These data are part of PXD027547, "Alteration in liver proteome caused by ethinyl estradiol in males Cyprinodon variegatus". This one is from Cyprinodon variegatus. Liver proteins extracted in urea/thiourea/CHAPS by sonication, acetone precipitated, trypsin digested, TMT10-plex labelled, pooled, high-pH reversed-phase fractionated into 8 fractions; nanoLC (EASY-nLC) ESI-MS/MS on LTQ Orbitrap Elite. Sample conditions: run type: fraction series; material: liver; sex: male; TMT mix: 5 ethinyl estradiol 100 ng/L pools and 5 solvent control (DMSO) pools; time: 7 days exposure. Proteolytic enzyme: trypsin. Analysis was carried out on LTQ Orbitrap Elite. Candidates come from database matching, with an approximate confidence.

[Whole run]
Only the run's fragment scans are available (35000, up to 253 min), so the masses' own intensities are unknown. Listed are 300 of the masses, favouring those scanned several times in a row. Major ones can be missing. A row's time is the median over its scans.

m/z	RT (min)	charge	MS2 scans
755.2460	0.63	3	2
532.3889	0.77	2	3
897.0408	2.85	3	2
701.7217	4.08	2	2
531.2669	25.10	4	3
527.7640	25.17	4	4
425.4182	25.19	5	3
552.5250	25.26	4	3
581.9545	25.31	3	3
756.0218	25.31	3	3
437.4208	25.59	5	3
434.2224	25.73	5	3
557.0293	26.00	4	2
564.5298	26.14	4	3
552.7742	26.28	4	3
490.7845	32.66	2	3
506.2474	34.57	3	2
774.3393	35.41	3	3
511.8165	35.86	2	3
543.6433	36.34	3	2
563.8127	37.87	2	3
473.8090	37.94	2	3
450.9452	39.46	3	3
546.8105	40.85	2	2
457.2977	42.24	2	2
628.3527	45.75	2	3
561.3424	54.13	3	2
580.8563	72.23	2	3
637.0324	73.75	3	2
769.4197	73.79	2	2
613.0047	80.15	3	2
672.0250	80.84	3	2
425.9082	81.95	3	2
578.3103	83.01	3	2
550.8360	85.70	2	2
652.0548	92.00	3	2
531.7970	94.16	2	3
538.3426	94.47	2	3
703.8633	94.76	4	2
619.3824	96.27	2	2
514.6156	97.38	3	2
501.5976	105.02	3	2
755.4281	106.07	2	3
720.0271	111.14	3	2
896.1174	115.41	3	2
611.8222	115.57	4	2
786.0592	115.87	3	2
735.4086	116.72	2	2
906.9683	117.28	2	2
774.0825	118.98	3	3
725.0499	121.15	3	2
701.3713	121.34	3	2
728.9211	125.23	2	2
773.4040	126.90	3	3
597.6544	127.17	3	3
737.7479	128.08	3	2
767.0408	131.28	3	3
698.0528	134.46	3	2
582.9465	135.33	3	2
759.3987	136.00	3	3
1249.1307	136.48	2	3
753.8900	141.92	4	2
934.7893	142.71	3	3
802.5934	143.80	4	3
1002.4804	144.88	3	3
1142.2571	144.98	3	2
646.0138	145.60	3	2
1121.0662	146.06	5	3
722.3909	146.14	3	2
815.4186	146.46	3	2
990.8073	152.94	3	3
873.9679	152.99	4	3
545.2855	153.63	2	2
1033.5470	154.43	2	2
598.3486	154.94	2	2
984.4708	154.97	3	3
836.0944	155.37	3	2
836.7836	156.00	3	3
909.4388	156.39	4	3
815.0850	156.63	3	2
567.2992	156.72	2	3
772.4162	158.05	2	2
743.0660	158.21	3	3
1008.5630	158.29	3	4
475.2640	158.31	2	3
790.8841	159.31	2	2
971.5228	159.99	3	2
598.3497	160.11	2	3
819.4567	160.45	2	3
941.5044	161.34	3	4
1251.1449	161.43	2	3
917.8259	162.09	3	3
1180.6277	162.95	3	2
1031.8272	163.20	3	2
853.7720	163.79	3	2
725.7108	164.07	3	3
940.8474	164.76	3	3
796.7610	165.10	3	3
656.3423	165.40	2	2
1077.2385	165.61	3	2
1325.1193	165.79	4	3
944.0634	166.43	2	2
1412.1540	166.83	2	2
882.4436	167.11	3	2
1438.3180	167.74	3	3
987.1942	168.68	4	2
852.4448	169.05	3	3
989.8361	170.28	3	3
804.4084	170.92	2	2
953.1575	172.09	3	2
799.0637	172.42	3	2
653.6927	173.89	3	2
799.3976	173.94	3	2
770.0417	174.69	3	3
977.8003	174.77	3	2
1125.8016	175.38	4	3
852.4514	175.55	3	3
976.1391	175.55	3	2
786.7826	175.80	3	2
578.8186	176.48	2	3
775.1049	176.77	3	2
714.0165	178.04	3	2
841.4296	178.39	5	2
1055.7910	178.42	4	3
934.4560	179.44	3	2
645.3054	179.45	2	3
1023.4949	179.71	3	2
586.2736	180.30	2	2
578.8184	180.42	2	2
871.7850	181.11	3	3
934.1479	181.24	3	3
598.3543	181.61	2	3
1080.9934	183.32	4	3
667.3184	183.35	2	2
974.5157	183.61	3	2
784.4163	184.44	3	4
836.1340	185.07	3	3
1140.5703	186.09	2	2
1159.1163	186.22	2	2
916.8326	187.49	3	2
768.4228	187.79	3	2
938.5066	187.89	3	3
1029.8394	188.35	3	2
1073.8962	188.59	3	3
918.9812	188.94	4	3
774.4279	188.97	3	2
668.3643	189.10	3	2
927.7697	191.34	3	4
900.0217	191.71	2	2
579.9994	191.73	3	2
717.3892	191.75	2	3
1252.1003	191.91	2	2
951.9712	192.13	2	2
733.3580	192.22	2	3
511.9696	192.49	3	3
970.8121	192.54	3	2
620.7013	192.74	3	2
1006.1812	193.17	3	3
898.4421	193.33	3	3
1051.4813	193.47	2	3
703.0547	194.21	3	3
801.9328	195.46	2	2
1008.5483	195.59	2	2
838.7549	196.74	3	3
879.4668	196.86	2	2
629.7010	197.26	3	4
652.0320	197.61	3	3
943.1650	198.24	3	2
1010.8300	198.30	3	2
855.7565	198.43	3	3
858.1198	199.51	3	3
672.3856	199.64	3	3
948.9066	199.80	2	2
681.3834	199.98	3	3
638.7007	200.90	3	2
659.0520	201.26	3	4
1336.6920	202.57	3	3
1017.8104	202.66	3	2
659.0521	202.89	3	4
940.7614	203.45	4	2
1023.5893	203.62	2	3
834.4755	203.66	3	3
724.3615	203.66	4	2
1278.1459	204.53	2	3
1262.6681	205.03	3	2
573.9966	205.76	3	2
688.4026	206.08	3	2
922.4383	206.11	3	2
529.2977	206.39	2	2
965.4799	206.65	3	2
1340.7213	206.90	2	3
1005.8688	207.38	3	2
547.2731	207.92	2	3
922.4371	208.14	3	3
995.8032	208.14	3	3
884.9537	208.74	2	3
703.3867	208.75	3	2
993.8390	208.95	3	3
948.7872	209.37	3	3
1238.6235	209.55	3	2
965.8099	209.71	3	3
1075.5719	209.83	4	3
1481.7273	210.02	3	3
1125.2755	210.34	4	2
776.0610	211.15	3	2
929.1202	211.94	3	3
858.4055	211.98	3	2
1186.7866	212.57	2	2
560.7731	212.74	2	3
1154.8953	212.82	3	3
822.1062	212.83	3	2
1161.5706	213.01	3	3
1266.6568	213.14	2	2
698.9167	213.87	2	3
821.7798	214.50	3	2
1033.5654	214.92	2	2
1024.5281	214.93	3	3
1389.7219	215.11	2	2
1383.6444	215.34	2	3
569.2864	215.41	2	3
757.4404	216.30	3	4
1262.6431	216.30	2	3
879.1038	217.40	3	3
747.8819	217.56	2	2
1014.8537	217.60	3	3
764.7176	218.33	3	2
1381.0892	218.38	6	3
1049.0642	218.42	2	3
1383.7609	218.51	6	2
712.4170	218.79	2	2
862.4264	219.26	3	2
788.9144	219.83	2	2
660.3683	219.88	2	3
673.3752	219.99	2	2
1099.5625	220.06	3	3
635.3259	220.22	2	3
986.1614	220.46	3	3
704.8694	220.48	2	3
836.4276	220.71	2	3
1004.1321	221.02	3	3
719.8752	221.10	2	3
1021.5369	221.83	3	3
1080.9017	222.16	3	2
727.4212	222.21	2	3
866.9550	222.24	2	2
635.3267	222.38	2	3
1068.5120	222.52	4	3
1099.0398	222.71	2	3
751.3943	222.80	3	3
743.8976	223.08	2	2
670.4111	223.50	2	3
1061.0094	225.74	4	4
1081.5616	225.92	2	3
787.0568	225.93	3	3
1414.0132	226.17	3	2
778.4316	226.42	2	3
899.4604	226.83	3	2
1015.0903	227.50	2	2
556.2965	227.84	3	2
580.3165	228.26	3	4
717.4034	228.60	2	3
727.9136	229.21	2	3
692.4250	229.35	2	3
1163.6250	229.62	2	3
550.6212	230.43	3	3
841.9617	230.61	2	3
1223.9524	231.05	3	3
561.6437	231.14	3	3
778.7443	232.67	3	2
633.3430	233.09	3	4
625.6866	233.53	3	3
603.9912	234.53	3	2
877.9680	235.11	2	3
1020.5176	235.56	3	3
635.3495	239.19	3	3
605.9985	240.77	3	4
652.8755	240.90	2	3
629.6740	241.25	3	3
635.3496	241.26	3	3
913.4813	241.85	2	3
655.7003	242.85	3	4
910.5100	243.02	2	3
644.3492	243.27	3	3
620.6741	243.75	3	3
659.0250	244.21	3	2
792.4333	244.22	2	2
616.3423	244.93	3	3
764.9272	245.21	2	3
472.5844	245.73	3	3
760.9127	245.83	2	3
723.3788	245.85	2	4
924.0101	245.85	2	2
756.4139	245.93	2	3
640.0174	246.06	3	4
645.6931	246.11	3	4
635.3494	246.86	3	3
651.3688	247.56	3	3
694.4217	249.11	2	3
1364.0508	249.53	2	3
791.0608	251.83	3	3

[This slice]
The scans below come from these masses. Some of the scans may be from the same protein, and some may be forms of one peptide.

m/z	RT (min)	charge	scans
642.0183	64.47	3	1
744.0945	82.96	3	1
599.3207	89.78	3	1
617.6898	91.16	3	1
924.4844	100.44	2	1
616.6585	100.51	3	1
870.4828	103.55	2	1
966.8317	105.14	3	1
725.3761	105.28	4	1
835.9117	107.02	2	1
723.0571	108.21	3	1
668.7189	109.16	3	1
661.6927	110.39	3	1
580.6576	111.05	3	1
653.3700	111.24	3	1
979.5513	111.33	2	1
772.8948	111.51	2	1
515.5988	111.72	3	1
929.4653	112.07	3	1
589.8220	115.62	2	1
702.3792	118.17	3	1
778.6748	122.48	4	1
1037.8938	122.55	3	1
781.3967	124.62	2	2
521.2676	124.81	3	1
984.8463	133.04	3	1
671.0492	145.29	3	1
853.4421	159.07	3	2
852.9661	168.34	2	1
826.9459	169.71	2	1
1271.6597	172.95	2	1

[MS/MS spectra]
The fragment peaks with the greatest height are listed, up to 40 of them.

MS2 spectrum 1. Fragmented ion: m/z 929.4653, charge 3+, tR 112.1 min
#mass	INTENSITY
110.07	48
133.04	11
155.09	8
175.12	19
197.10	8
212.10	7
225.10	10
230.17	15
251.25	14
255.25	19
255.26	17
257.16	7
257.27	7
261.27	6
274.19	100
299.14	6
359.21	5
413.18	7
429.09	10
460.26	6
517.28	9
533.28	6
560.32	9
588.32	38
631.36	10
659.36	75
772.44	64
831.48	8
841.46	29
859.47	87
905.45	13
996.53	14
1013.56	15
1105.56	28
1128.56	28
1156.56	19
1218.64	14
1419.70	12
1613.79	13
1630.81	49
Candidate sequences:
- [TMT6plex]-ETGAALSHC[Carbamidomethyl]PNSNISLC[Carbamidomethyl]SGVLDVR (0.99)
Peak annotations:
110.07 → immonium H
133.04 → immonium C(cam)
175.12 → y1
197.10 → int SH-28
212.10 → int PN
225.10 → int SH
230.17 → intact tag
257.16 → y2-17
274.19 → y2
299.14 → int PNS
359.21 → b1
413.18 → int PNSN
460.26 → b2
517.28 → b3
560.32 → a4
588.32 → b4
631.36 → a5
659.36 → b5
772.44 → b6
831.48 → a7
841.46 → b7-18
859.47 → b7
905.45 → y8
996.53 → b8
1105.56 → y10
1128.56 → a9
1156.56 → b9
1218.64 → y11
1613.79 → y15-17
1630.81 → y15

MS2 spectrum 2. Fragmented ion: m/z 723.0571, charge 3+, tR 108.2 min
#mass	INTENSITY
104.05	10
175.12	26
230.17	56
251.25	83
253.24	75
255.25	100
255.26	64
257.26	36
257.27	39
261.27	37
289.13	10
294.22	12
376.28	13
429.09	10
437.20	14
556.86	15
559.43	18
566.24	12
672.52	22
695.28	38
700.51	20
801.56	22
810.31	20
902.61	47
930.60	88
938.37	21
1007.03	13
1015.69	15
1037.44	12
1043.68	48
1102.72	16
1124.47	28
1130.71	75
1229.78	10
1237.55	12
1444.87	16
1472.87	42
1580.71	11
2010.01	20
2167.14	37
Candidate sequences:
- [TMT6plex]-K[TMT6plex]LTELSVQDEEMMR (0.99)
Peak annotations:
104.05 → immonium M
175.12 → y1
230.17 → intact tag
289.13 → y2-17
294.22 → b1^2
437.20 → y3
556.86 → b6-18^2
559.43 → a1
566.24 → y4
672.52 → a2
695.28 → y5
700.51 → b2
801.56 → b3
810.31 → y6
902.61 → a4
930.60 → b4
938.37 → y7
1015.69 → a5
1037.44 → y8
1043.68 → b5
1102.72 → a6
1124.47 → y9
1130.71 → b6
1229.78 → b7
1237.55 → y10
1444.87 → a9
1472.87 → b9
1580.71 → y13
2167.14 → precursor

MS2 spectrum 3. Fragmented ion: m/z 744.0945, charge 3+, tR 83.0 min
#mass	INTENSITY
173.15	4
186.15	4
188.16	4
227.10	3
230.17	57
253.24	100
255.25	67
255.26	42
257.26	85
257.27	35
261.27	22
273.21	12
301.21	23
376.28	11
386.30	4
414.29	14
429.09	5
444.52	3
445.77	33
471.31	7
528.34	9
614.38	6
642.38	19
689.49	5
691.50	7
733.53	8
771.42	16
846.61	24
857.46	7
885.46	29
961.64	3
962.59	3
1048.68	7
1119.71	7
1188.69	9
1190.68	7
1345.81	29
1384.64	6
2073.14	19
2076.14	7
Candidate sequences:
- [TMT6plex]-ALGGNENPEASDIK[TMT6plex]K[TMT6plex] (0.99)
Peak annotations:
230.17 → intact tag
273.21 → a1
301.21 → b1
376.28 → y1
386.30 → a2
414.29 → b2
471.31 → b3
528.34 → b4
614.38 → a5
642.38 → b5
733.53 → y2
771.42 → b6
846.61 → y3
857.46 → a7
885.46 → b7
961.64 → y4
1048.68 → y5
1119.71 → y6
1345.81 → y8
1384.64 → b12

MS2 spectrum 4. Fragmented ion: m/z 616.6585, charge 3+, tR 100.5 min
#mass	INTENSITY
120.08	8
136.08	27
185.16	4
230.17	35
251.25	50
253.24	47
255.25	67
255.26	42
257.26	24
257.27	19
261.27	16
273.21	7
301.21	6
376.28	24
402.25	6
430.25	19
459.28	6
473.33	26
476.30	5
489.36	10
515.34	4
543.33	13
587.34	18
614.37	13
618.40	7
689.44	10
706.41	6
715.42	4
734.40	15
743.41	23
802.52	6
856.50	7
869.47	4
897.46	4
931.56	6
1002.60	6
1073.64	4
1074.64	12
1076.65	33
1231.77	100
Candidate sequences:
- [TMT6plex]-TQQFYYEADPK[TMT6plex] (0.99)
Peak annotations:
120.08 → immonium F
136.08 → immonium Y
230.17 → intact tag
376.28 → y1
459.28 → b2
473.33 → y2
587.34 → b3
706.41 → a4
734.40 → b4
869.47 → a5
897.46 → b5

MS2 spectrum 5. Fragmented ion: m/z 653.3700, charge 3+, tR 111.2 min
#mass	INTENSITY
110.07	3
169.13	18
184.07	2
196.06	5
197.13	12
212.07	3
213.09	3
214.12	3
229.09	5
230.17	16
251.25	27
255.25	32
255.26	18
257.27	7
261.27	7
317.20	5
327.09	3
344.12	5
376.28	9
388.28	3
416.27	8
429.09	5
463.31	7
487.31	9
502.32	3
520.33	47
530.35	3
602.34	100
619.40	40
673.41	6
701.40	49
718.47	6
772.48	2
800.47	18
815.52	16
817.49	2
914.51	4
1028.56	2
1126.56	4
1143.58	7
Candidate sequences:
- [TMT6plex]-SVADVVNNDPVVGSK[TMT6plex] (0.99)
Peak annotations:
169.13 → int PV-28
197.13 → int PV
213.09 → int DP
214.12 → int VN
229.09 → int NN
230.17 → intact tag
317.20 → b1
344.12 → int NND
376.28 → y1
388.28 → a2
416.27 → b2
463.31 → y2
487.31 → b3
502.32 → y3-18
520.33 → y3
602.34 → b4
619.40 → y4
673.41 → a5
701.40 → b5
718.47 → y5
772.48 → a6
800.47 → b6
815.52 → y6
914.51 → b7
1028.56 → b8
1126.56 → b9-17
1143.58 → b9

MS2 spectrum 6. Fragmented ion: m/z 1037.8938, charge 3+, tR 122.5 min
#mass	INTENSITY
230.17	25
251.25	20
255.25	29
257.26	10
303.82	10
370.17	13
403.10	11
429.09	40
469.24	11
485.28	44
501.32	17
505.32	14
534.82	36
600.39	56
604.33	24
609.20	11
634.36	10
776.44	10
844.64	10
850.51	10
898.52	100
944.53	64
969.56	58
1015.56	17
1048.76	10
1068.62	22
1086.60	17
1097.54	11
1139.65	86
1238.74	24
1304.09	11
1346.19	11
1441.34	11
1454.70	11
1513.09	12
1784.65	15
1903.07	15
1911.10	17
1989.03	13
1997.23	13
Candidate sequences:
- [TMT6plex]-LASVPSGGAVAVASSAAAGSGGAAAPAAAEEK[TMT6plex] (0.90)
Peak annotations:
230.17 → intact tag
370.17 → int PSGGA
469.24 → int PSGGAV
501.32 → b3
505.32 → y2
600.39 → b4
634.36 → y3
776.44 → y5
898.52 → b8
944.53 → y7
969.56 → b9
1015.56 → y8
1068.62 → b10
1086.60 → y9
1139.65 → b11
1238.74 → b12

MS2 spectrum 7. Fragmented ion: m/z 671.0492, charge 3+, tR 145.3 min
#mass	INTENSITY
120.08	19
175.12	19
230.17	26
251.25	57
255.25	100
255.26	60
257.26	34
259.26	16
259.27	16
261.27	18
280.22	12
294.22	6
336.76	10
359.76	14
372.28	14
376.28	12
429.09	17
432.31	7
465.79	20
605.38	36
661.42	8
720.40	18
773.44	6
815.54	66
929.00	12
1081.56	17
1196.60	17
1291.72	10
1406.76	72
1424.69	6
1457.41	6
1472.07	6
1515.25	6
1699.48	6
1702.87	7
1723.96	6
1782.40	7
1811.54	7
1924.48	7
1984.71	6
Candidate sequences:
- [TMT6plex]-K[TMT6plex]LN[Deamidated]DFVDDVAFIR (0.99)
Peak annotations:
120.08 → immonium F
175.12 → y1
230.17 → intact tag
294.22 → b1^2
465.79 → b4^2
605.38 → y5
720.40 → y6
815.54 → b3
1081.56 → y9
1196.60 → y10
1291.72 → b7
1406.76 → b8
1424.69 → y12

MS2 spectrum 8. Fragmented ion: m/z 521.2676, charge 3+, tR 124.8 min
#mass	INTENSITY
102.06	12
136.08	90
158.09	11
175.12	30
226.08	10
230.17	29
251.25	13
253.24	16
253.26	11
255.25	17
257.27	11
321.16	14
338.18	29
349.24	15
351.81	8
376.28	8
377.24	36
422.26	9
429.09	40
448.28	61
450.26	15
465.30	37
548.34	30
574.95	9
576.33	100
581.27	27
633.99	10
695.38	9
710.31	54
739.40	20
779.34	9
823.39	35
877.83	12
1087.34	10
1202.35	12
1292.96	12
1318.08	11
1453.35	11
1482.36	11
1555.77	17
Candidate sequences:
- [TMT6plex]-FAQYLENEYR (0.99)
Peak annotations:
102.06 → immonium E
136.08 → immonium Y
158.09 → y1-17
175.12 → y1
230.17 → intact tag
321.16 → y2-17
338.18 → y2
349.24 → a1
377.24 → b1
448.28 → b2
548.34 → a3
576.33 → b3
581.27 → y4
710.31 → y5
739.40 → b4
823.39 → y6

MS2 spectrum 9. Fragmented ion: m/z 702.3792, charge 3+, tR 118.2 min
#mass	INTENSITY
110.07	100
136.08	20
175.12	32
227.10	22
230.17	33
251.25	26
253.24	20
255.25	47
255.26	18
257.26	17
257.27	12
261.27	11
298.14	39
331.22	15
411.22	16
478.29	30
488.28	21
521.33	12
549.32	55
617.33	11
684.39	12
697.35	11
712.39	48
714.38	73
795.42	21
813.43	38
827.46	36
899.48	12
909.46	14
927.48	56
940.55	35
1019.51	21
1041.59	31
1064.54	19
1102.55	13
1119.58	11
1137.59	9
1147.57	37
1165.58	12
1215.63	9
Candidate sequences:
- [TMT6plex]-TFAYTNHTILPEALER (0.99)
Peak annotations:
110.07 → immonium H
136.08 → immonium Y
175.12 → y1
227.10 → int PE
230.17 → intact tag
298.14 → int PEA
331.22 → b1
411.22 → int LPEA
478.29 → b2
488.28 → y4
521.33 → a3
549.32 → b3
617.33 → y5
684.39 → a4
697.35 → y6-17
712.39 → b4
714.38 → y6
795.42 → b5-18
813.43 → b5
827.46 → y7
899.48 → a6
909.46 → b6-18
927.48 → b6
940.55 → y8
1041.59 → y9
1064.54 → b7
1137.59 → a8
1147.57 → b8-18
1165.58 → b8

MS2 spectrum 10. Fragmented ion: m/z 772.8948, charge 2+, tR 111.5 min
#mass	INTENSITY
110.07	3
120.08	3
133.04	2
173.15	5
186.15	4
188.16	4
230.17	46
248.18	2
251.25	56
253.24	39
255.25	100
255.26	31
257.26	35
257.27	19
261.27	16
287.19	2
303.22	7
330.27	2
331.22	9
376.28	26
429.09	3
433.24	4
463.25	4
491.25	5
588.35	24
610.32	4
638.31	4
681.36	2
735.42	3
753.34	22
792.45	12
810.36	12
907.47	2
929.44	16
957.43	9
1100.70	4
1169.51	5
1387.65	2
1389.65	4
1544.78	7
Candidate sequences:
- [TMT6plex]-TC[Carbamidomethyl]FDGFPDK[TMT6plex] (0.99)
Peak annotations:
120.08 → immonium F
133.04 → immonium C(cam)
230.17 → intact tag
303.22 → a1
331.22 → b1
376.28 → y1
463.25 → a2
491.25 → b2
588.35 → y3
610.32 → a3
638.31 → b3
735.42 → y4
753.34 → b4
792.45 → y5
810.36 → b5
907.47 → y6
929.44 → a6
957.43 → b6
1169.51 → b8
1544.78 → precursor

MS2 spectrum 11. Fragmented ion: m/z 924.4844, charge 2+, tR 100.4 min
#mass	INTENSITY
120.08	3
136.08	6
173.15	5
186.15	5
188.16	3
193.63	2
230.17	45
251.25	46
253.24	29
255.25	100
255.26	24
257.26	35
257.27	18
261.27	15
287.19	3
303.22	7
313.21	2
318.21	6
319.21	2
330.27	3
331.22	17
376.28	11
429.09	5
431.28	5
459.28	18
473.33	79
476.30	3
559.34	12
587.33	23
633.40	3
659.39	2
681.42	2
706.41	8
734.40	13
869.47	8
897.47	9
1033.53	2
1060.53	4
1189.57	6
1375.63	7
The same neutral mass as scan 4, at another charge and at about the same time. The peaks in common include scan 4's b2, b3, b4, b5, y1 and y2.
Candidate sequences:
- [TMT6plex]-TQQFYYEADPK[TMT6plex] (0.99)
Peak annotations:
120.08 → immonium F
136.08 → immonium Y
230.17 → intact tag
303.22 → a1
331.22 → b1
376.28 → y1
431.28 → a2
459.28 → b2
473.33 → y2
559.34 → a3
587.33 → b3
659.39 → y4
706.41 → a4
734.40 → b4
869.47 → a5
897.47 → b5
1060.53 → b6
1189.57 → b7
1375.63 → b9

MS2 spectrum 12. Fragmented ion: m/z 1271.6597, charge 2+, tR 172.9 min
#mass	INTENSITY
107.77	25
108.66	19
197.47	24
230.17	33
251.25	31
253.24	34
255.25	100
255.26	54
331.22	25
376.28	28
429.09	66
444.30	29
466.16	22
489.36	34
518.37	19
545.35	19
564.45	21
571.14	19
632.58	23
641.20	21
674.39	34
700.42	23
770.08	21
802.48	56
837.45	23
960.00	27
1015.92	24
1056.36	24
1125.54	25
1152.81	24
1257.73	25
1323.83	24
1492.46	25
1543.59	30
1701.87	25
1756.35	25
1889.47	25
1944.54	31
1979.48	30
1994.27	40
Candidate sequences:
- [TMT6plex]-TITEYATEVWGMEPTDLK[TMT6plex] (0.90)
Peak annotations:
230.17 → intact tag
331.22 → b1
376.28 → y1
444.30 → b2
489.36 → y2
545.35 → b3
674.39 → b4
802.48 → y5
837.45 → b5

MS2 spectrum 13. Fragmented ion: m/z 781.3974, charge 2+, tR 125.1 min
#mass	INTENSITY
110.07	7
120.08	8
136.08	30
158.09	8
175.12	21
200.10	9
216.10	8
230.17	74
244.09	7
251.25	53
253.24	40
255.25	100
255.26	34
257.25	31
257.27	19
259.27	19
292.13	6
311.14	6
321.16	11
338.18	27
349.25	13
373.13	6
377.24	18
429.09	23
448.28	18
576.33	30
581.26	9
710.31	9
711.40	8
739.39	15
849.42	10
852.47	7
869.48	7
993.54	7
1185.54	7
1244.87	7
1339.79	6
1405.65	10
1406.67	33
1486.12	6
The same neutral mass as scan 8, at another charge and at about the same time. Shared peaks include that scan's b1, b2, b3, b4, y1, y2, y4 and y5.
Candidate sequences:
- [TMT6plex]-FAQYLENEYR (0.99)
Peak annotations:
120.08 → immonium F
136.08 → immonium Y
158.09 → y1-17
175.12 → y1
230.17 → intact tag
321.16 → y2-17
338.18 → y2
349.25 → a1
373.13 → int ENE
377.24 → b1
448.28 → b2
576.33 → b3
581.26 → y4
710.31 → y5
711.40 → a4
739.39 → b4
852.47 → b5
1185.54 → y9

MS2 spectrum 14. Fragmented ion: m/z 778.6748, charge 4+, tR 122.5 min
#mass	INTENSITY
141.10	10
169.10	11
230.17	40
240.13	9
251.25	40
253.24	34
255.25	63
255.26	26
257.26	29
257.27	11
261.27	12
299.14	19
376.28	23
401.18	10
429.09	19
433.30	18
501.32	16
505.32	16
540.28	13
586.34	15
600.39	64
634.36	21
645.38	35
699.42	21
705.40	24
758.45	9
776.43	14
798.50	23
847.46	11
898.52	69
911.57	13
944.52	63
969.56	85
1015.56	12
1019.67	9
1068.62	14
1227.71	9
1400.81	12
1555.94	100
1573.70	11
Same neutral mass as scan 6, in a different charge state and at about the same time. Shared peaks include scan 6's b8, b9, b10, y2, y3, y5, y7 and y8.
Candidate sequences:
- [TMT6plex]-LASVPSGGAVAVASSAAAGSGGAAAPAAAEEK[TMT6plex] (0.90)
Peak annotations:
141.10 → int AP-28
169.10 → int AP
230.17 → intact tag
240.13 → int AAP
299.14 → int PSGG
376.28 → y1
501.32 → b3
505.32 → y2
600.39 → b4
634.36 → y3
705.40 → y4
776.43 → y5
847.46 → y6
898.52 → b8
944.52 → y7
969.56 → b9
1015.56 → y8
1068.62 → b10

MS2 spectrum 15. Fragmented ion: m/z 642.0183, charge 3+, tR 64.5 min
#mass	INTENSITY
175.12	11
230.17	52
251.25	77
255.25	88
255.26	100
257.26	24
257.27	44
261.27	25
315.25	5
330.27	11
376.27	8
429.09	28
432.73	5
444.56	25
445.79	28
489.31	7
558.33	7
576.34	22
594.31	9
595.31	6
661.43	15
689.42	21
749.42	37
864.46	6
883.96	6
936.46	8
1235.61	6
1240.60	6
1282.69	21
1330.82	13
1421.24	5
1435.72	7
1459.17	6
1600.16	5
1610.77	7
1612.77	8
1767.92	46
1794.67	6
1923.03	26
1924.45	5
Candidate sequences:
- K[TMT6plex]MSLIEEDGC[Carbamidomethyl]K[TMT6plex]R (0.80)
- [TMT6plex]-KMSLIEEDGC[Carbamidomethyl]K[TMT6plex]R (0.05)
The doubt is over which residue is modified.
Peak annotations for the leading candidate:
175.12 → y1
230.17 → intact tag
330.27 → a1
432.73 → y5^2
489.31 → b2
558.33 → b3-18
576.34 → b3
661.43 → a4
689.42 → b4
749.42 → y4
864.46 → y5
1235.61 → y8
1435.72 → y10

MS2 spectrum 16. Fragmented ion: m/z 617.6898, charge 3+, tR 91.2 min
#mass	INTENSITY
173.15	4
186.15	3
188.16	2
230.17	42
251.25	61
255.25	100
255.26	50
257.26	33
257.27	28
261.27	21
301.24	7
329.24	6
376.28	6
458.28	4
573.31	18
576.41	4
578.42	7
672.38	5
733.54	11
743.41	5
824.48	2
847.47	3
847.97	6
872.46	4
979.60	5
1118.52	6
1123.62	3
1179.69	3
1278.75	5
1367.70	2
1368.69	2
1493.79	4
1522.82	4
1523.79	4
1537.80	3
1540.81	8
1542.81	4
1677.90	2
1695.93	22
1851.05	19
Candidate sequences:
- [TMT6plex]-VEDVAEMDK[TMT6plex]K[TMT6plex] (0.99)
Peak annotations:
230.17 → intact tag
301.24 → a1
329.24 → b1
376.28 → y1
458.28 → b2
573.31 → b3
672.38 → b4
733.54 → y2
743.41 → b5
872.46 → b6
979.60 → y4
1118.52 → b8
1179.69 → y6
1278.75 → y7
1522.82 → y9
1851.05 → precursor

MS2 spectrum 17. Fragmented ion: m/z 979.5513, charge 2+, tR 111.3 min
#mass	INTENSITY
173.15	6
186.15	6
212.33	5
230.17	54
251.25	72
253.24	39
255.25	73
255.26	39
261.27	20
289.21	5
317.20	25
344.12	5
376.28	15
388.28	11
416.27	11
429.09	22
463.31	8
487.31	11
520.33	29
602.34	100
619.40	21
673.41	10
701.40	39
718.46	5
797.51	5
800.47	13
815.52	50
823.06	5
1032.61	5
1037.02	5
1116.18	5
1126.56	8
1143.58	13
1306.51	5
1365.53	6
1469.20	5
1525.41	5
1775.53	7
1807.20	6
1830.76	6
Same neutral mass as scan 5, in a different charge state and at about the same time. Shared peaks include that scan's b6, b9, y1, y2, y3, y4, y5 and y6.
Candidate sequences:
- [TMT6plex]-SVADVVNNDPVVGSK[TMT6plex] (0.99)
Peak annotations:
230.17 → intact tag
289.21 → a1
317.20 → b1
344.12 → int NND
376.28 → y1
388.28 → a2
416.27 → b2
463.31 → y2
487.31 → b3
520.33 → y3
602.34 → b4
619.40 → y4
673.41 → a5
701.40 → b5
718.46 → y5
797.51 → y6-18
800.47 → b6
815.52 → y6
1126.56 → b9-17
1143.58 → b9

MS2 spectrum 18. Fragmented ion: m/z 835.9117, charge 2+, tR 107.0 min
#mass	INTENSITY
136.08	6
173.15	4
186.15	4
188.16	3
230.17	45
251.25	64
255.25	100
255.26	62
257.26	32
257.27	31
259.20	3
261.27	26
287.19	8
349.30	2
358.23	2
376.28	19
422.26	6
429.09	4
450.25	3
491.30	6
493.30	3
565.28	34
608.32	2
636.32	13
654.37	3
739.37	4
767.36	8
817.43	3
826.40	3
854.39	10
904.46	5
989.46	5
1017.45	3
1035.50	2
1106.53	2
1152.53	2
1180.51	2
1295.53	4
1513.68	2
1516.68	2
Candidate sequences:
- [TMT6plex]-GYDAMSYYDK[TMT6plex] (0.99)
Peak annotations:
136.08 → immonium Y
230.17 → intact tag
259.20 → a1
287.19 → b1
376.28 → y1
422.26 → a2
450.25 → b2
491.30 → y2
565.28 → b3
608.32 → a4
636.32 → b4
654.37 → y3
739.37 → a5
767.36 → b5
817.43 → y4
826.40 → a6
854.39 → b6
904.46 → y5
989.46 → a7
1017.45 → b7
1035.50 → y6
1106.53 → y7
1152.53 → a8
1180.51 → b8
1295.53 → b9

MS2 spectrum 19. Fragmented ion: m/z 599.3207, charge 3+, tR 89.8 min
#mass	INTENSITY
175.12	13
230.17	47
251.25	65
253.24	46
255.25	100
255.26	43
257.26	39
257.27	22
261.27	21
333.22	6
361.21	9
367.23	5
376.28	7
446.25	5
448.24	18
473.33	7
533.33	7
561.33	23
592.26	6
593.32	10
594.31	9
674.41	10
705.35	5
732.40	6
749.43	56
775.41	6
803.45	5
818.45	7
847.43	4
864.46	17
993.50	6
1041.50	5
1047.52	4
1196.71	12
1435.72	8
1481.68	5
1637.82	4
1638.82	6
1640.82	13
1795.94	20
Candidate sequences:
- [TMT6plex]-MSLIEEDGC[Carbamidomethyl]K[TMT6plex]R (0.99)
Peak annotations:
175.12 → y1
230.17 → intact tag
333.22 → a1
361.21 → b1
448.24 → b2
533.33 → a3
561.33 → b3
593.32 → precursor-18^3
674.41 → b4
732.40 → y4-17
749.43 → y4
803.45 → b5
847.43 → y5-17
864.46 → y5
993.50 → y6
1047.52 → b7
1795.94 → precursor

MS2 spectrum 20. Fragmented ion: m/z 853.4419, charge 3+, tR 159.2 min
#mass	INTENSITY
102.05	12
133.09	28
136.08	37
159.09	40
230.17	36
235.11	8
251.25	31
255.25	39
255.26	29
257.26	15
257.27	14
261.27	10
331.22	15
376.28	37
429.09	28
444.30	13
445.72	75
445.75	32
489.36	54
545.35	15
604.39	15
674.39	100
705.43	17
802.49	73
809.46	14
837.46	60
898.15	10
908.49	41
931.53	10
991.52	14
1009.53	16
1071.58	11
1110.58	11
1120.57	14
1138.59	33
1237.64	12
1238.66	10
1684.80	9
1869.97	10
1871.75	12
Relative to scan 12, this peptide measures about 16.00 Da heavier. Shared peaks include scan 12's b1, b2, b3, b4, b5, y1, y2 and y5.
Candidate sequences:
- [TMT6plex]-TITEYATEVWGM[Oxidation]EPTDLK[TMT6plex] (0.98)
Peak annotations:
102.05 → immonium E
136.08 → immonium Y
159.09 → immonium W
230.17 → intact tag
235.11 → int YA
331.22 → b1
376.28 → y1
444.30 → b2
489.36 → y2
545.35 → b3
604.39 → y3
674.39 → b4
705.43 → y4
802.49 → y5
809.46 → a5
837.46 → b5
908.49 → b6
931.53 → y6
991.52 → b7-18
1009.53 → b7
1071.58 → y8-64
1110.58 → a8
1120.57 → b8-18
1138.59 → b8
1237.64 → b9

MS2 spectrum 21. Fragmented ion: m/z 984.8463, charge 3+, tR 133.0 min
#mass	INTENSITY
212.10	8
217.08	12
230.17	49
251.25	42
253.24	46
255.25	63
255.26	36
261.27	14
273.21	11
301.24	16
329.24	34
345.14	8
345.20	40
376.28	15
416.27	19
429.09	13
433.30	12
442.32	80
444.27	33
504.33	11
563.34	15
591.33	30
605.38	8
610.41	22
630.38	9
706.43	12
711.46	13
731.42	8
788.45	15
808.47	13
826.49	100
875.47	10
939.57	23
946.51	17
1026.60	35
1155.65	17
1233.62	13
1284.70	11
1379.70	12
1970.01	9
Candidate sequences:
- [TMT6plex]-VIPATDLSEQISTAGTEASGTGNM[Oxidation]K[TMT6plex] (0.90)
Peak annotations:
230.17 → intact tag
301.24 → a1
329.24 → b1
345.14 → int SEQ
376.28 → y1
442.32 → b2
610.41 → b4
630.38 → y4-64
711.46 → b5
731.42 → y5-64
788.45 → y6-64
808.47 → b6-18
826.49 → b6
875.47 → y7-64
939.57 → b7
946.51 → y8-64
1026.60 → b8
1155.65 → b9
1233.62 → y11-64

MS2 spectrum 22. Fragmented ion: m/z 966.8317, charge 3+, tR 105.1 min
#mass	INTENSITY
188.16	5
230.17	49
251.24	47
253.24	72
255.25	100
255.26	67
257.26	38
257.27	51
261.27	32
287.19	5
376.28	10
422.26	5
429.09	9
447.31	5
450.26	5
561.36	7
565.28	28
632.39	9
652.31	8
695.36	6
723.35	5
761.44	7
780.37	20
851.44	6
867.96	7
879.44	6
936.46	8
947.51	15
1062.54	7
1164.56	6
Candidate sequences:
- [TMT6plex]-GYDSAGVGIDGGNSK[TMT6plex]DWEANAK[TMT6plex] (0.99)
Peak annotations:
230.17 → intact tag
287.19 → b1
376.28 → y1
422.26 → a2
447.31 → y2
450.26 → b2
561.36 → y3
565.28 → b3
632.39 → y4
652.31 → b4
695.36 → a5
723.35 → b5
761.44 → y5
780.37 → b6
851.44 → a7
867.96 → y12^2
879.44 → b7
936.46 → b8
947.51 → y6
1062.54 → y7
1164.56 → b10

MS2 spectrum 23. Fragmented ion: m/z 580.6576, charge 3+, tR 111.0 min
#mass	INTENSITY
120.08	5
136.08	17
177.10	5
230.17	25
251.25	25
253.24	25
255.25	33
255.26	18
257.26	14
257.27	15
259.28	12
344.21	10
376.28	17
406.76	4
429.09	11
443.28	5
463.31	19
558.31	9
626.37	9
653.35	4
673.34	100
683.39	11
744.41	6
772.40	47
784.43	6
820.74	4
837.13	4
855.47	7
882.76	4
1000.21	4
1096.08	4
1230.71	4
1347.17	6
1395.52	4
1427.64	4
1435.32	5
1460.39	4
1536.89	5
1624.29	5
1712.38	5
Candidate sequences:
- [TMT6plex]-NVN[Deamidated]DVIATGYSK[TMT6plex] (0.99)
Peak annotations:
136.08 → immonium Y
230.17 → intact tag
344.21 → b1
376.28 → y1
443.28 → b2
463.31 → y2
558.31 → b3
626.37 → y3
673.34 → b4
683.39 → y4
744.41 → a5
772.40 → b5
784.43 → y5
855.47 → y6

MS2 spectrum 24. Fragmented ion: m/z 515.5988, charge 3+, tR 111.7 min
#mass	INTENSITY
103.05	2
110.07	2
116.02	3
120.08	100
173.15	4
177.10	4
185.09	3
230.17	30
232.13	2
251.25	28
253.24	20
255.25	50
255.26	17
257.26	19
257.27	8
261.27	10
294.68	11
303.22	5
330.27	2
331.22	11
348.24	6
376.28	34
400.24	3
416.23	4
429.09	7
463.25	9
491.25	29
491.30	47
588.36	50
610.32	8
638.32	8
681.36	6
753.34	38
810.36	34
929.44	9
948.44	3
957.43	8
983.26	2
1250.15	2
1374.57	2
The same neutral mass as scan 10, at another charge and at about the same time. Recurring here: that scan's b1, b2, b3, b4, b5, b6, y1 and y3.
Candidate sequences:
- [TMT6plex]-TC[Carbamidomethyl]FDGFPDK[TMT6plex] (0.99)
Peak annotations:
120.08 → immonium F
230.17 → intact tag
294.68 → y3^2
303.22 → a1
331.22 → b1
376.28 → y1
463.25 → a2
491.25 → b2
491.30 → y2
588.36 → y3
610.32 → a3
638.32 → b3
753.34 → b4
810.36 → b5
929.44 → a6
957.43 → b6

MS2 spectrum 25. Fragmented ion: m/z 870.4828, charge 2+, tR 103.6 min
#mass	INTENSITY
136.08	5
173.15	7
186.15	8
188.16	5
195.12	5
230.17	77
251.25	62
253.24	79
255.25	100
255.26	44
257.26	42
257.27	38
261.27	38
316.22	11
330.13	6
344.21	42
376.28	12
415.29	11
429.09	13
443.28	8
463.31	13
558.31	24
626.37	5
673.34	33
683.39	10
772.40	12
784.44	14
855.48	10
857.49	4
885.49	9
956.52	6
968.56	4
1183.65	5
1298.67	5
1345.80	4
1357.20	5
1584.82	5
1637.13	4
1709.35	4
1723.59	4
The same neutral mass as scan 23, in a different charge state, but 7 min earlier. Recurring here: scan 23's b4, b5, y1, y2, y3, y4, y5 and y6.
Candidate sequences:
- [TMT6plex]-NVN[Deamidated]DVIATGYSK[TMT6plex] (0.99)
Peak annotations:
136.08 → immonium Y
230.17 → intact tag
316.22 → a1
330.13 → int VN[Deamidated]D
344.21 → b1
376.28 → y1
415.29 → a2
443.28 → b2
463.31 → y2
558.31 → b3
626.37 → y3
673.34 → b4
683.39 → y4
772.40 → b5
784.44 → y5
855.48 → y6
857.49 → a6
885.49 → b6
956.52 → b7
968.56 → y7

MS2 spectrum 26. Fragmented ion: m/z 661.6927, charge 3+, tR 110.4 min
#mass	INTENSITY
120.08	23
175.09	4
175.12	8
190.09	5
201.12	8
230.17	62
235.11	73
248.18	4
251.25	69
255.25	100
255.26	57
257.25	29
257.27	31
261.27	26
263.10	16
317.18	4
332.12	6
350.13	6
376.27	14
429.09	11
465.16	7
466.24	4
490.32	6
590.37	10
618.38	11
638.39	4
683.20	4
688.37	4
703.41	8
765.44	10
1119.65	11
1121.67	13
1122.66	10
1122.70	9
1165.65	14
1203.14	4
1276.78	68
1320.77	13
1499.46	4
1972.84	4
Candidate sequences:
- DFSDLEPGK[TMT6plex]FQNK[TMT6plex] (0.99)
Peak annotations:
120.08 → immonium F
230.17 → intact tag
235.11 → a2
263.10 → b2
332.12 → b3-18
350.13 → b3
376.27 → y1
465.16 → b4
490.32 → y2
590.37 → y6^2
618.38 → y3
703.41 → y8^2
765.44 → y4
1122.70 → y5
1276.78 → y7

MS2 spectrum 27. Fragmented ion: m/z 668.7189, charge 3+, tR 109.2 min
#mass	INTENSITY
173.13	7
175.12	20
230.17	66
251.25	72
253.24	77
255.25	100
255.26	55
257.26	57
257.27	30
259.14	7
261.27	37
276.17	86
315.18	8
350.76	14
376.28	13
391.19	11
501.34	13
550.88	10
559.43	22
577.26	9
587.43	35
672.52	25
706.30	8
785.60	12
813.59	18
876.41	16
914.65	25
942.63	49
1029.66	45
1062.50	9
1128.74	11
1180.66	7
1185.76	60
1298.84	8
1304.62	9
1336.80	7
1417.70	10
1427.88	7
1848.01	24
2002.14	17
Candidate sequences:
- [TMT6plex]-K[TMT6plex]ILESVGIEADDTR (0.99)
Peak annotations:
175.12 → y1
230.17 → intact tag
259.14 → y2-17
276.17 → y2
350.76 → b2^2
391.19 → y3
559.43 → a1
577.26 → y5
587.43 → b1
672.52 → a2
706.30 → y6
785.60 → a3
813.59 → b3
876.41 → y8
914.65 → a4
942.63 → b4
1029.66 → b5
1062.50 → y10
1128.74 → b6
1185.76 → b7
1298.84 → b8
1304.62 → y12
1417.70 → y13
1427.88 → b9

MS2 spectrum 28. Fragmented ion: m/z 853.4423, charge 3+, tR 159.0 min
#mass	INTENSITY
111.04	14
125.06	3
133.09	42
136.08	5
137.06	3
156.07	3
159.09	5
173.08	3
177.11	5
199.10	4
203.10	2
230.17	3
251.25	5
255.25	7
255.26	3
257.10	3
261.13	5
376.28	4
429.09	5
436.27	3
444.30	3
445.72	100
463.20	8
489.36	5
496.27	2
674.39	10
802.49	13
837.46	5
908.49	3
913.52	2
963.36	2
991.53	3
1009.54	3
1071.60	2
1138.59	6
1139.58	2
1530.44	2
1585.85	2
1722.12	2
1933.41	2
The same precursor as scan 20 and at about the same time. The peaks in common include scan 20's b4, b5, b6, b7, b8, y1, y2 and y5.
Candidate sequences:
- [TMT6plex]-TITEYATEVWGM[Oxidation]EPTDLK[TMT6plex] (0.98)
Peak annotations:
136.08 → immonium Y
159.09 → immonium W
230.17 → intact tag
376.28 → y1
444.30 → b2
489.36 → y2
674.39 → b4
802.49 → y5
837.46 → b5
908.49 → b6
913.52 → y6-18
991.53 → b7-18
1009.54 → b7
1071.60 → y8-64
1138.59 → b8

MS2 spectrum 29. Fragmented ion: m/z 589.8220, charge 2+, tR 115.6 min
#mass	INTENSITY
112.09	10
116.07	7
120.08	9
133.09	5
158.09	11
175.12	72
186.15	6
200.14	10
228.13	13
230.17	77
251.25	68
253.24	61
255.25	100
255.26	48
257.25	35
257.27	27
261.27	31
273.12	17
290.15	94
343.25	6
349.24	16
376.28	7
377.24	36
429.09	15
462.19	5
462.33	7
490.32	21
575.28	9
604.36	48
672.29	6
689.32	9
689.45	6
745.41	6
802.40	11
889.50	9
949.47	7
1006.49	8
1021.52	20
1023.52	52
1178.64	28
Candidate sequences:
- [TMT6plex]-FLNLGDDR (0.99)
Peak annotations:
112.09 → immonium R-17
120.08 → immonium F
158.09 → y1-17
175.12 → y1
230.17 → intact tag
273.12 → y2-17
290.15 → y2
349.24 → a1
377.24 → b1
462.19 → y4
462.33 → a2
490.32 → b2
575.28 → y5
604.36 → b3
672.29 → y6-17
689.32 → y6
802.40 → y7
889.50 → b6
1178.64 → precursor

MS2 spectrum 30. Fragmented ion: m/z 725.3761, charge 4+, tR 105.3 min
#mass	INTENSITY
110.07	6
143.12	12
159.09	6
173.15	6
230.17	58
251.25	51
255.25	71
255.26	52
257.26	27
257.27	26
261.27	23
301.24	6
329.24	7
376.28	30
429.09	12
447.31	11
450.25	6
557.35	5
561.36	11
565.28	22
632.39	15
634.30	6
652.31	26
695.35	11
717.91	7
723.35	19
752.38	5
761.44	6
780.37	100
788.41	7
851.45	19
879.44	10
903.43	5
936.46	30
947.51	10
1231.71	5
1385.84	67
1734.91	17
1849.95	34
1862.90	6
The same neutral mass as scan 22, at another charge and at about the same time. Shared peaks include that scan's b7, b8, y1, y2, y3, y4, y5 and y6.
Candidate sequences:
- [TMT6plex]-GYDSAGVGIDGGNSK[TMT6plex]DWEANAK[TMT6plex] (0.99)
Peak annotations:
159.09 → immonium W
230.17 → intact tag
376.28 → y1
447.31 → y2
450.25 → b2
561.36 → y3
565.28 → b3
632.39 → y4
634.30 → b4-18
652.31 → b4
695.35 → a5
723.35 → b5
752.38 → a6
761.44 → y5
780.37 → b6
851.45 → a7
879.44 → b7
936.46 → b8
947.51 → y6
1734.91 → y12
1849.95 → y13

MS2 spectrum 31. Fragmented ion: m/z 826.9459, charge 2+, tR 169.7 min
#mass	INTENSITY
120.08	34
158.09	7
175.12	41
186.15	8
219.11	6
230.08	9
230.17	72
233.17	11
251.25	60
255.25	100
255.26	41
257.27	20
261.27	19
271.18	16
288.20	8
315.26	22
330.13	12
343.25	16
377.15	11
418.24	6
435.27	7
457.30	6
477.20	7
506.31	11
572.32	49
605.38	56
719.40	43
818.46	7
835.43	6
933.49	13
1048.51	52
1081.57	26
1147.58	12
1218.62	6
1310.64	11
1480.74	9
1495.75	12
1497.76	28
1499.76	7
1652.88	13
Relative to scan 7, the neutral mass is about 358.25 Da lighter. Recurring here: scan 7's y1, y5 and y9. Moved by the same mass: scan 7's b3 to 457.30 (b2 here), b7 to 933.49 (b6 here), b8 to 1048.51 (b7 here).
Candidate sequences:
- [TMT6plex]-LNDFVDDVAFIR (0.99)
Peak annotations:
120.08 → immonium F
158.09 → y1-17
175.12 → y1
219.11 → int AF
230.08 → int ND
230.17 → intact tag
271.18 → y2-17
288.20 → y2
315.26 → a1
330.13 → int VDD
343.25 → b1
377.15 → int NDF
418.24 → y3-17
435.27 → y3
457.30 → b2
477.20 → int DFVD
506.31 → y4
572.32 → b3
605.38 → y5
818.46 → b5
835.43 → y7
933.49 → b6
1048.51 → b7
1081.57 → y9
1147.58 → b8
1218.62 → b9
1310.64 → y11
1652.88 → precursor

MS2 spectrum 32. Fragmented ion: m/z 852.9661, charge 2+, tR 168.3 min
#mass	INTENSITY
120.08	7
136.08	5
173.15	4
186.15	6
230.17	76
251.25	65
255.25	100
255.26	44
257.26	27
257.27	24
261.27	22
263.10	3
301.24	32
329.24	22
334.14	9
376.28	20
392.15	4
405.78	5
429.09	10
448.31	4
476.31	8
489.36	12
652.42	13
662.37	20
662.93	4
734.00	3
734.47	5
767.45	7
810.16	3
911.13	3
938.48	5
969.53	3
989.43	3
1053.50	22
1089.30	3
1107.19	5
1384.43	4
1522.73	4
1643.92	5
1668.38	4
Candidate sequences:
- [TMT6plex]-VFADFEDYIK[TMT6plex] (0.99)
Peak annotations:
120.08 → immonium F
136.08 → immonium Y
230.17 → intact tag
301.24 → a1
329.24 → b1
334.14 → int FAD
376.28 → y1
392.15 → int DFE
448.31 → a2
476.31 → b2
489.36 → y2
652.42 → y3
662.37 → b4
767.45 → y4
938.48 → b6
1053.50 → b7

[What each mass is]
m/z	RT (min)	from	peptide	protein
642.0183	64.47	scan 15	K[TMT6plex]MSLIEEDGC[Carbamidomethyl]K[TMT6plex]R (site uncertain)	Alpha-1,4 glucan phosphorylase (A0A3Q2CIL7)
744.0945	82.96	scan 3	[TMT6plex]-ALGGNENPEASDIK[TMT6plex]K[TMT6plex]	Large ribosomal subunit protein P2 (A0A3Q2FYG6)
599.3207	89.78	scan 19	[TMT6plex]-MSLIEEDGC[Carbamidomethyl]K[TMT6plex]R	Alpha-1,4 glucan phosphorylase (A0A3Q2CIL7)
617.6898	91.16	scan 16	[TMT6plex]-VEDVAEMDK[TMT6plex]K[TMT6plex]	Alpha-1,4 glucan phosphorylase (A0A3Q2CIL7)
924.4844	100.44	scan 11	[TMT6plex]-TQQFYYEADPK[TMT6plex]	Alpha-1,4 glucan phosphorylase (A0A3Q2CIL7)
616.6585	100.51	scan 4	[TMT6plex]-TQQFYYEADPK[TMT6plex]	Alpha-1,4 glucan phosphorylase (A0A3Q2CIL7)
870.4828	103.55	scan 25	[TMT6plex]-NVN[Deamidated]DVIATGYSK[TMT6plex]	Large ribosomal subunit protein P2 (A0A3Q2FYG6)
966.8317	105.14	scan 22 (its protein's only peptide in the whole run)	[TMT6plex]-GYDSAGVGIDGGNSK[TMT6plex]DWEANAK[TMT6plex]	glutamine--fructose-6-phosphate transaminase (isomerizing) (A0A3Q2FRW6) (rests on one peptide)
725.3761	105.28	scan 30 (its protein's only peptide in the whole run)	[TMT6plex]-GYDSAGVGIDGGNSK[TMT6plex]DWEANAK[TMT6plex]	glutamine--fructose-6-phosphate transaminase (isomerizing) (A0A3Q2FRW6) (rests on one peptide)
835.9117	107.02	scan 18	[TMT6plex]-GYDAMSYYDK[TMT6plex]	Alpha-1,4 glucan phosphorylase (A0A3Q2CIL7)
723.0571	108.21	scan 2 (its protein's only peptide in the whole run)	[TMT6plex]-K[TMT6plex]LTELSVQDEEMMR	Mitochondrial import inner membrane translocase subunit (A0A3Q2FF00) (rests on one peptide)
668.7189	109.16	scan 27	[TMT6plex]-K[TMT6plex]ILESVGIEADDTR	Large ribosomal subunit protein P2 (A0A3Q2FYG6)
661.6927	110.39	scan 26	DFSDLEPGK[TMT6plex]FQNK[TMT6plex]	Alpha-1,4 glucan phosphorylase (A0A3Q2CIL7)
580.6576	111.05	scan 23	[TMT6plex]-NVN[Deamidated]DVIATGYSK[TMT6plex]	Large ribosomal subunit protein P2 (A0A3Q2FYG6)
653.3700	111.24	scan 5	[TMT6plex]-SVADVVNNDPVVGSK[TMT6plex]	Alpha-1,4 glucan phosphorylase (A0A3Q2CIL7)
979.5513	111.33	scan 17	[TMT6plex]-SVADVVNNDPVVGSK[TMT6plex]	Alpha-1,4 glucan phosphorylase (A0A3Q2CIL7)
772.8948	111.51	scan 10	[TMT6plex]-TC[Carbamidomethyl]FDGFPDK[TMT6plex]	Alpha-1,4 glucan phosphorylase (A0A3Q2CIL7)
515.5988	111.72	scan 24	[TMT6plex]-TC[Carbamidomethyl]FDGFPDK[TMT6plex]	Alpha-1,4 glucan phosphorylase (A0A3Q2CIL7)
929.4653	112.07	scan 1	[TMT6plex]-ETGAALSHC[Carbamidomethyl]PNSNISLC[Carbamidomethyl]SGVLDVR	Guanine deaminase (A0A3Q2FQQ5)
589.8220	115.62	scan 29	[TMT6plex]-FLNLGDDR	Guanine deaminase (A0A3Q2FQQ5)
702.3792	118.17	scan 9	[TMT6plex]-TFAYTNHTILPEALER	Alpha-1,4 glucan phosphorylase (A0A3Q2CIL7)
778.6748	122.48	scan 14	[TMT6plex]-LASVPSGGAVAVASSAAAGSGGAAAPAAAEEK[TMT6plex]	Large ribosomal subunit protein P2 (A0A3Q2FYG6)
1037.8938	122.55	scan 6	[TMT6plex]-LASVPSGGAVAVASSAAAGSGGAAAPAAAEEK[TMT6plex]	Large ribosomal subunit protein P2 (A0A3Q2FYG6)
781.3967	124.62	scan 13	[TMT6plex]-FAQYLENEYR	Alpha-1,4 glucan phosphorylase (A0A3Q2CIL7)
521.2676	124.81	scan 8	[TMT6plex]-FAQYLENEYR	Alpha-1,4 glucan phosphorylase (A0A3Q2CIL7)
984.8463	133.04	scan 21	[TMT6plex]-VIPATDLSEQISTAGTEASGTGNM[Oxidation]K[TMT6plex]	Alpha-1,4 glucan phosphorylase (A0A3Q2CIL7)
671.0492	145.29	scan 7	[TMT6plex]-K[TMT6plex]LN[Deamidated]DFVDDVAFIR	Alpha-1,4 glucan phosphorylase (A0A3Q2CIL7)
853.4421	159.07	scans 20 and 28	[TMT6plex]-TITEYATEVWGM[Oxidation]EPTDLK[TMT6plex]	Alpha-1,4 glucan phosphorylase (A0A3Q2CIL7)
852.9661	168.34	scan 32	[TMT6plex]-VFADFEDYIK[TMT6plex]	Alpha-1,4 glucan phosphorylase (A0A3Q2CIL7)
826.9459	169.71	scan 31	[TMT6plex]-LNDFVDDVAFIR	Alpha-1,4 glucan phosphorylase (A0A3Q2CIL7)
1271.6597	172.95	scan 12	[TMT6plex]-TITEYATEVWGMEPTDLK[TMT6plex]	Alpha-1,4 glucan phosphorylase (A0A3Q2CIL7)

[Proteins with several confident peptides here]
- Scans 1 and 29: 2 peptides of Guanine deaminase (A0A3Q2FQQ5). These scans cover residues 295-318 and 426-433 of its 451 residues.
- Scans 3, 6, 14, 23, 25 and 27: 4 peptides of Large ribosomal subunit protein P2 (A0A3Q2FYG6). These scans cover residues 11-38 and 50-93 of its 114 residues.
- Scans 4, 5, 7, 8, 9, 10, 11, 12, 13, 15, 16, 17, 18, 19, 20, 21, 24, 26, 28, 31 and 32: 15 peptides of Alpha-1,4 glucan phosphorylase (A0A3Q2CIL7). These scans cover residues 116-126, 368-376, 415-430, 471-482, 514-526, 564-576, 589-598, 669-683, 700-724, 759-778, 817-826 and 860-877 of its 898 residues.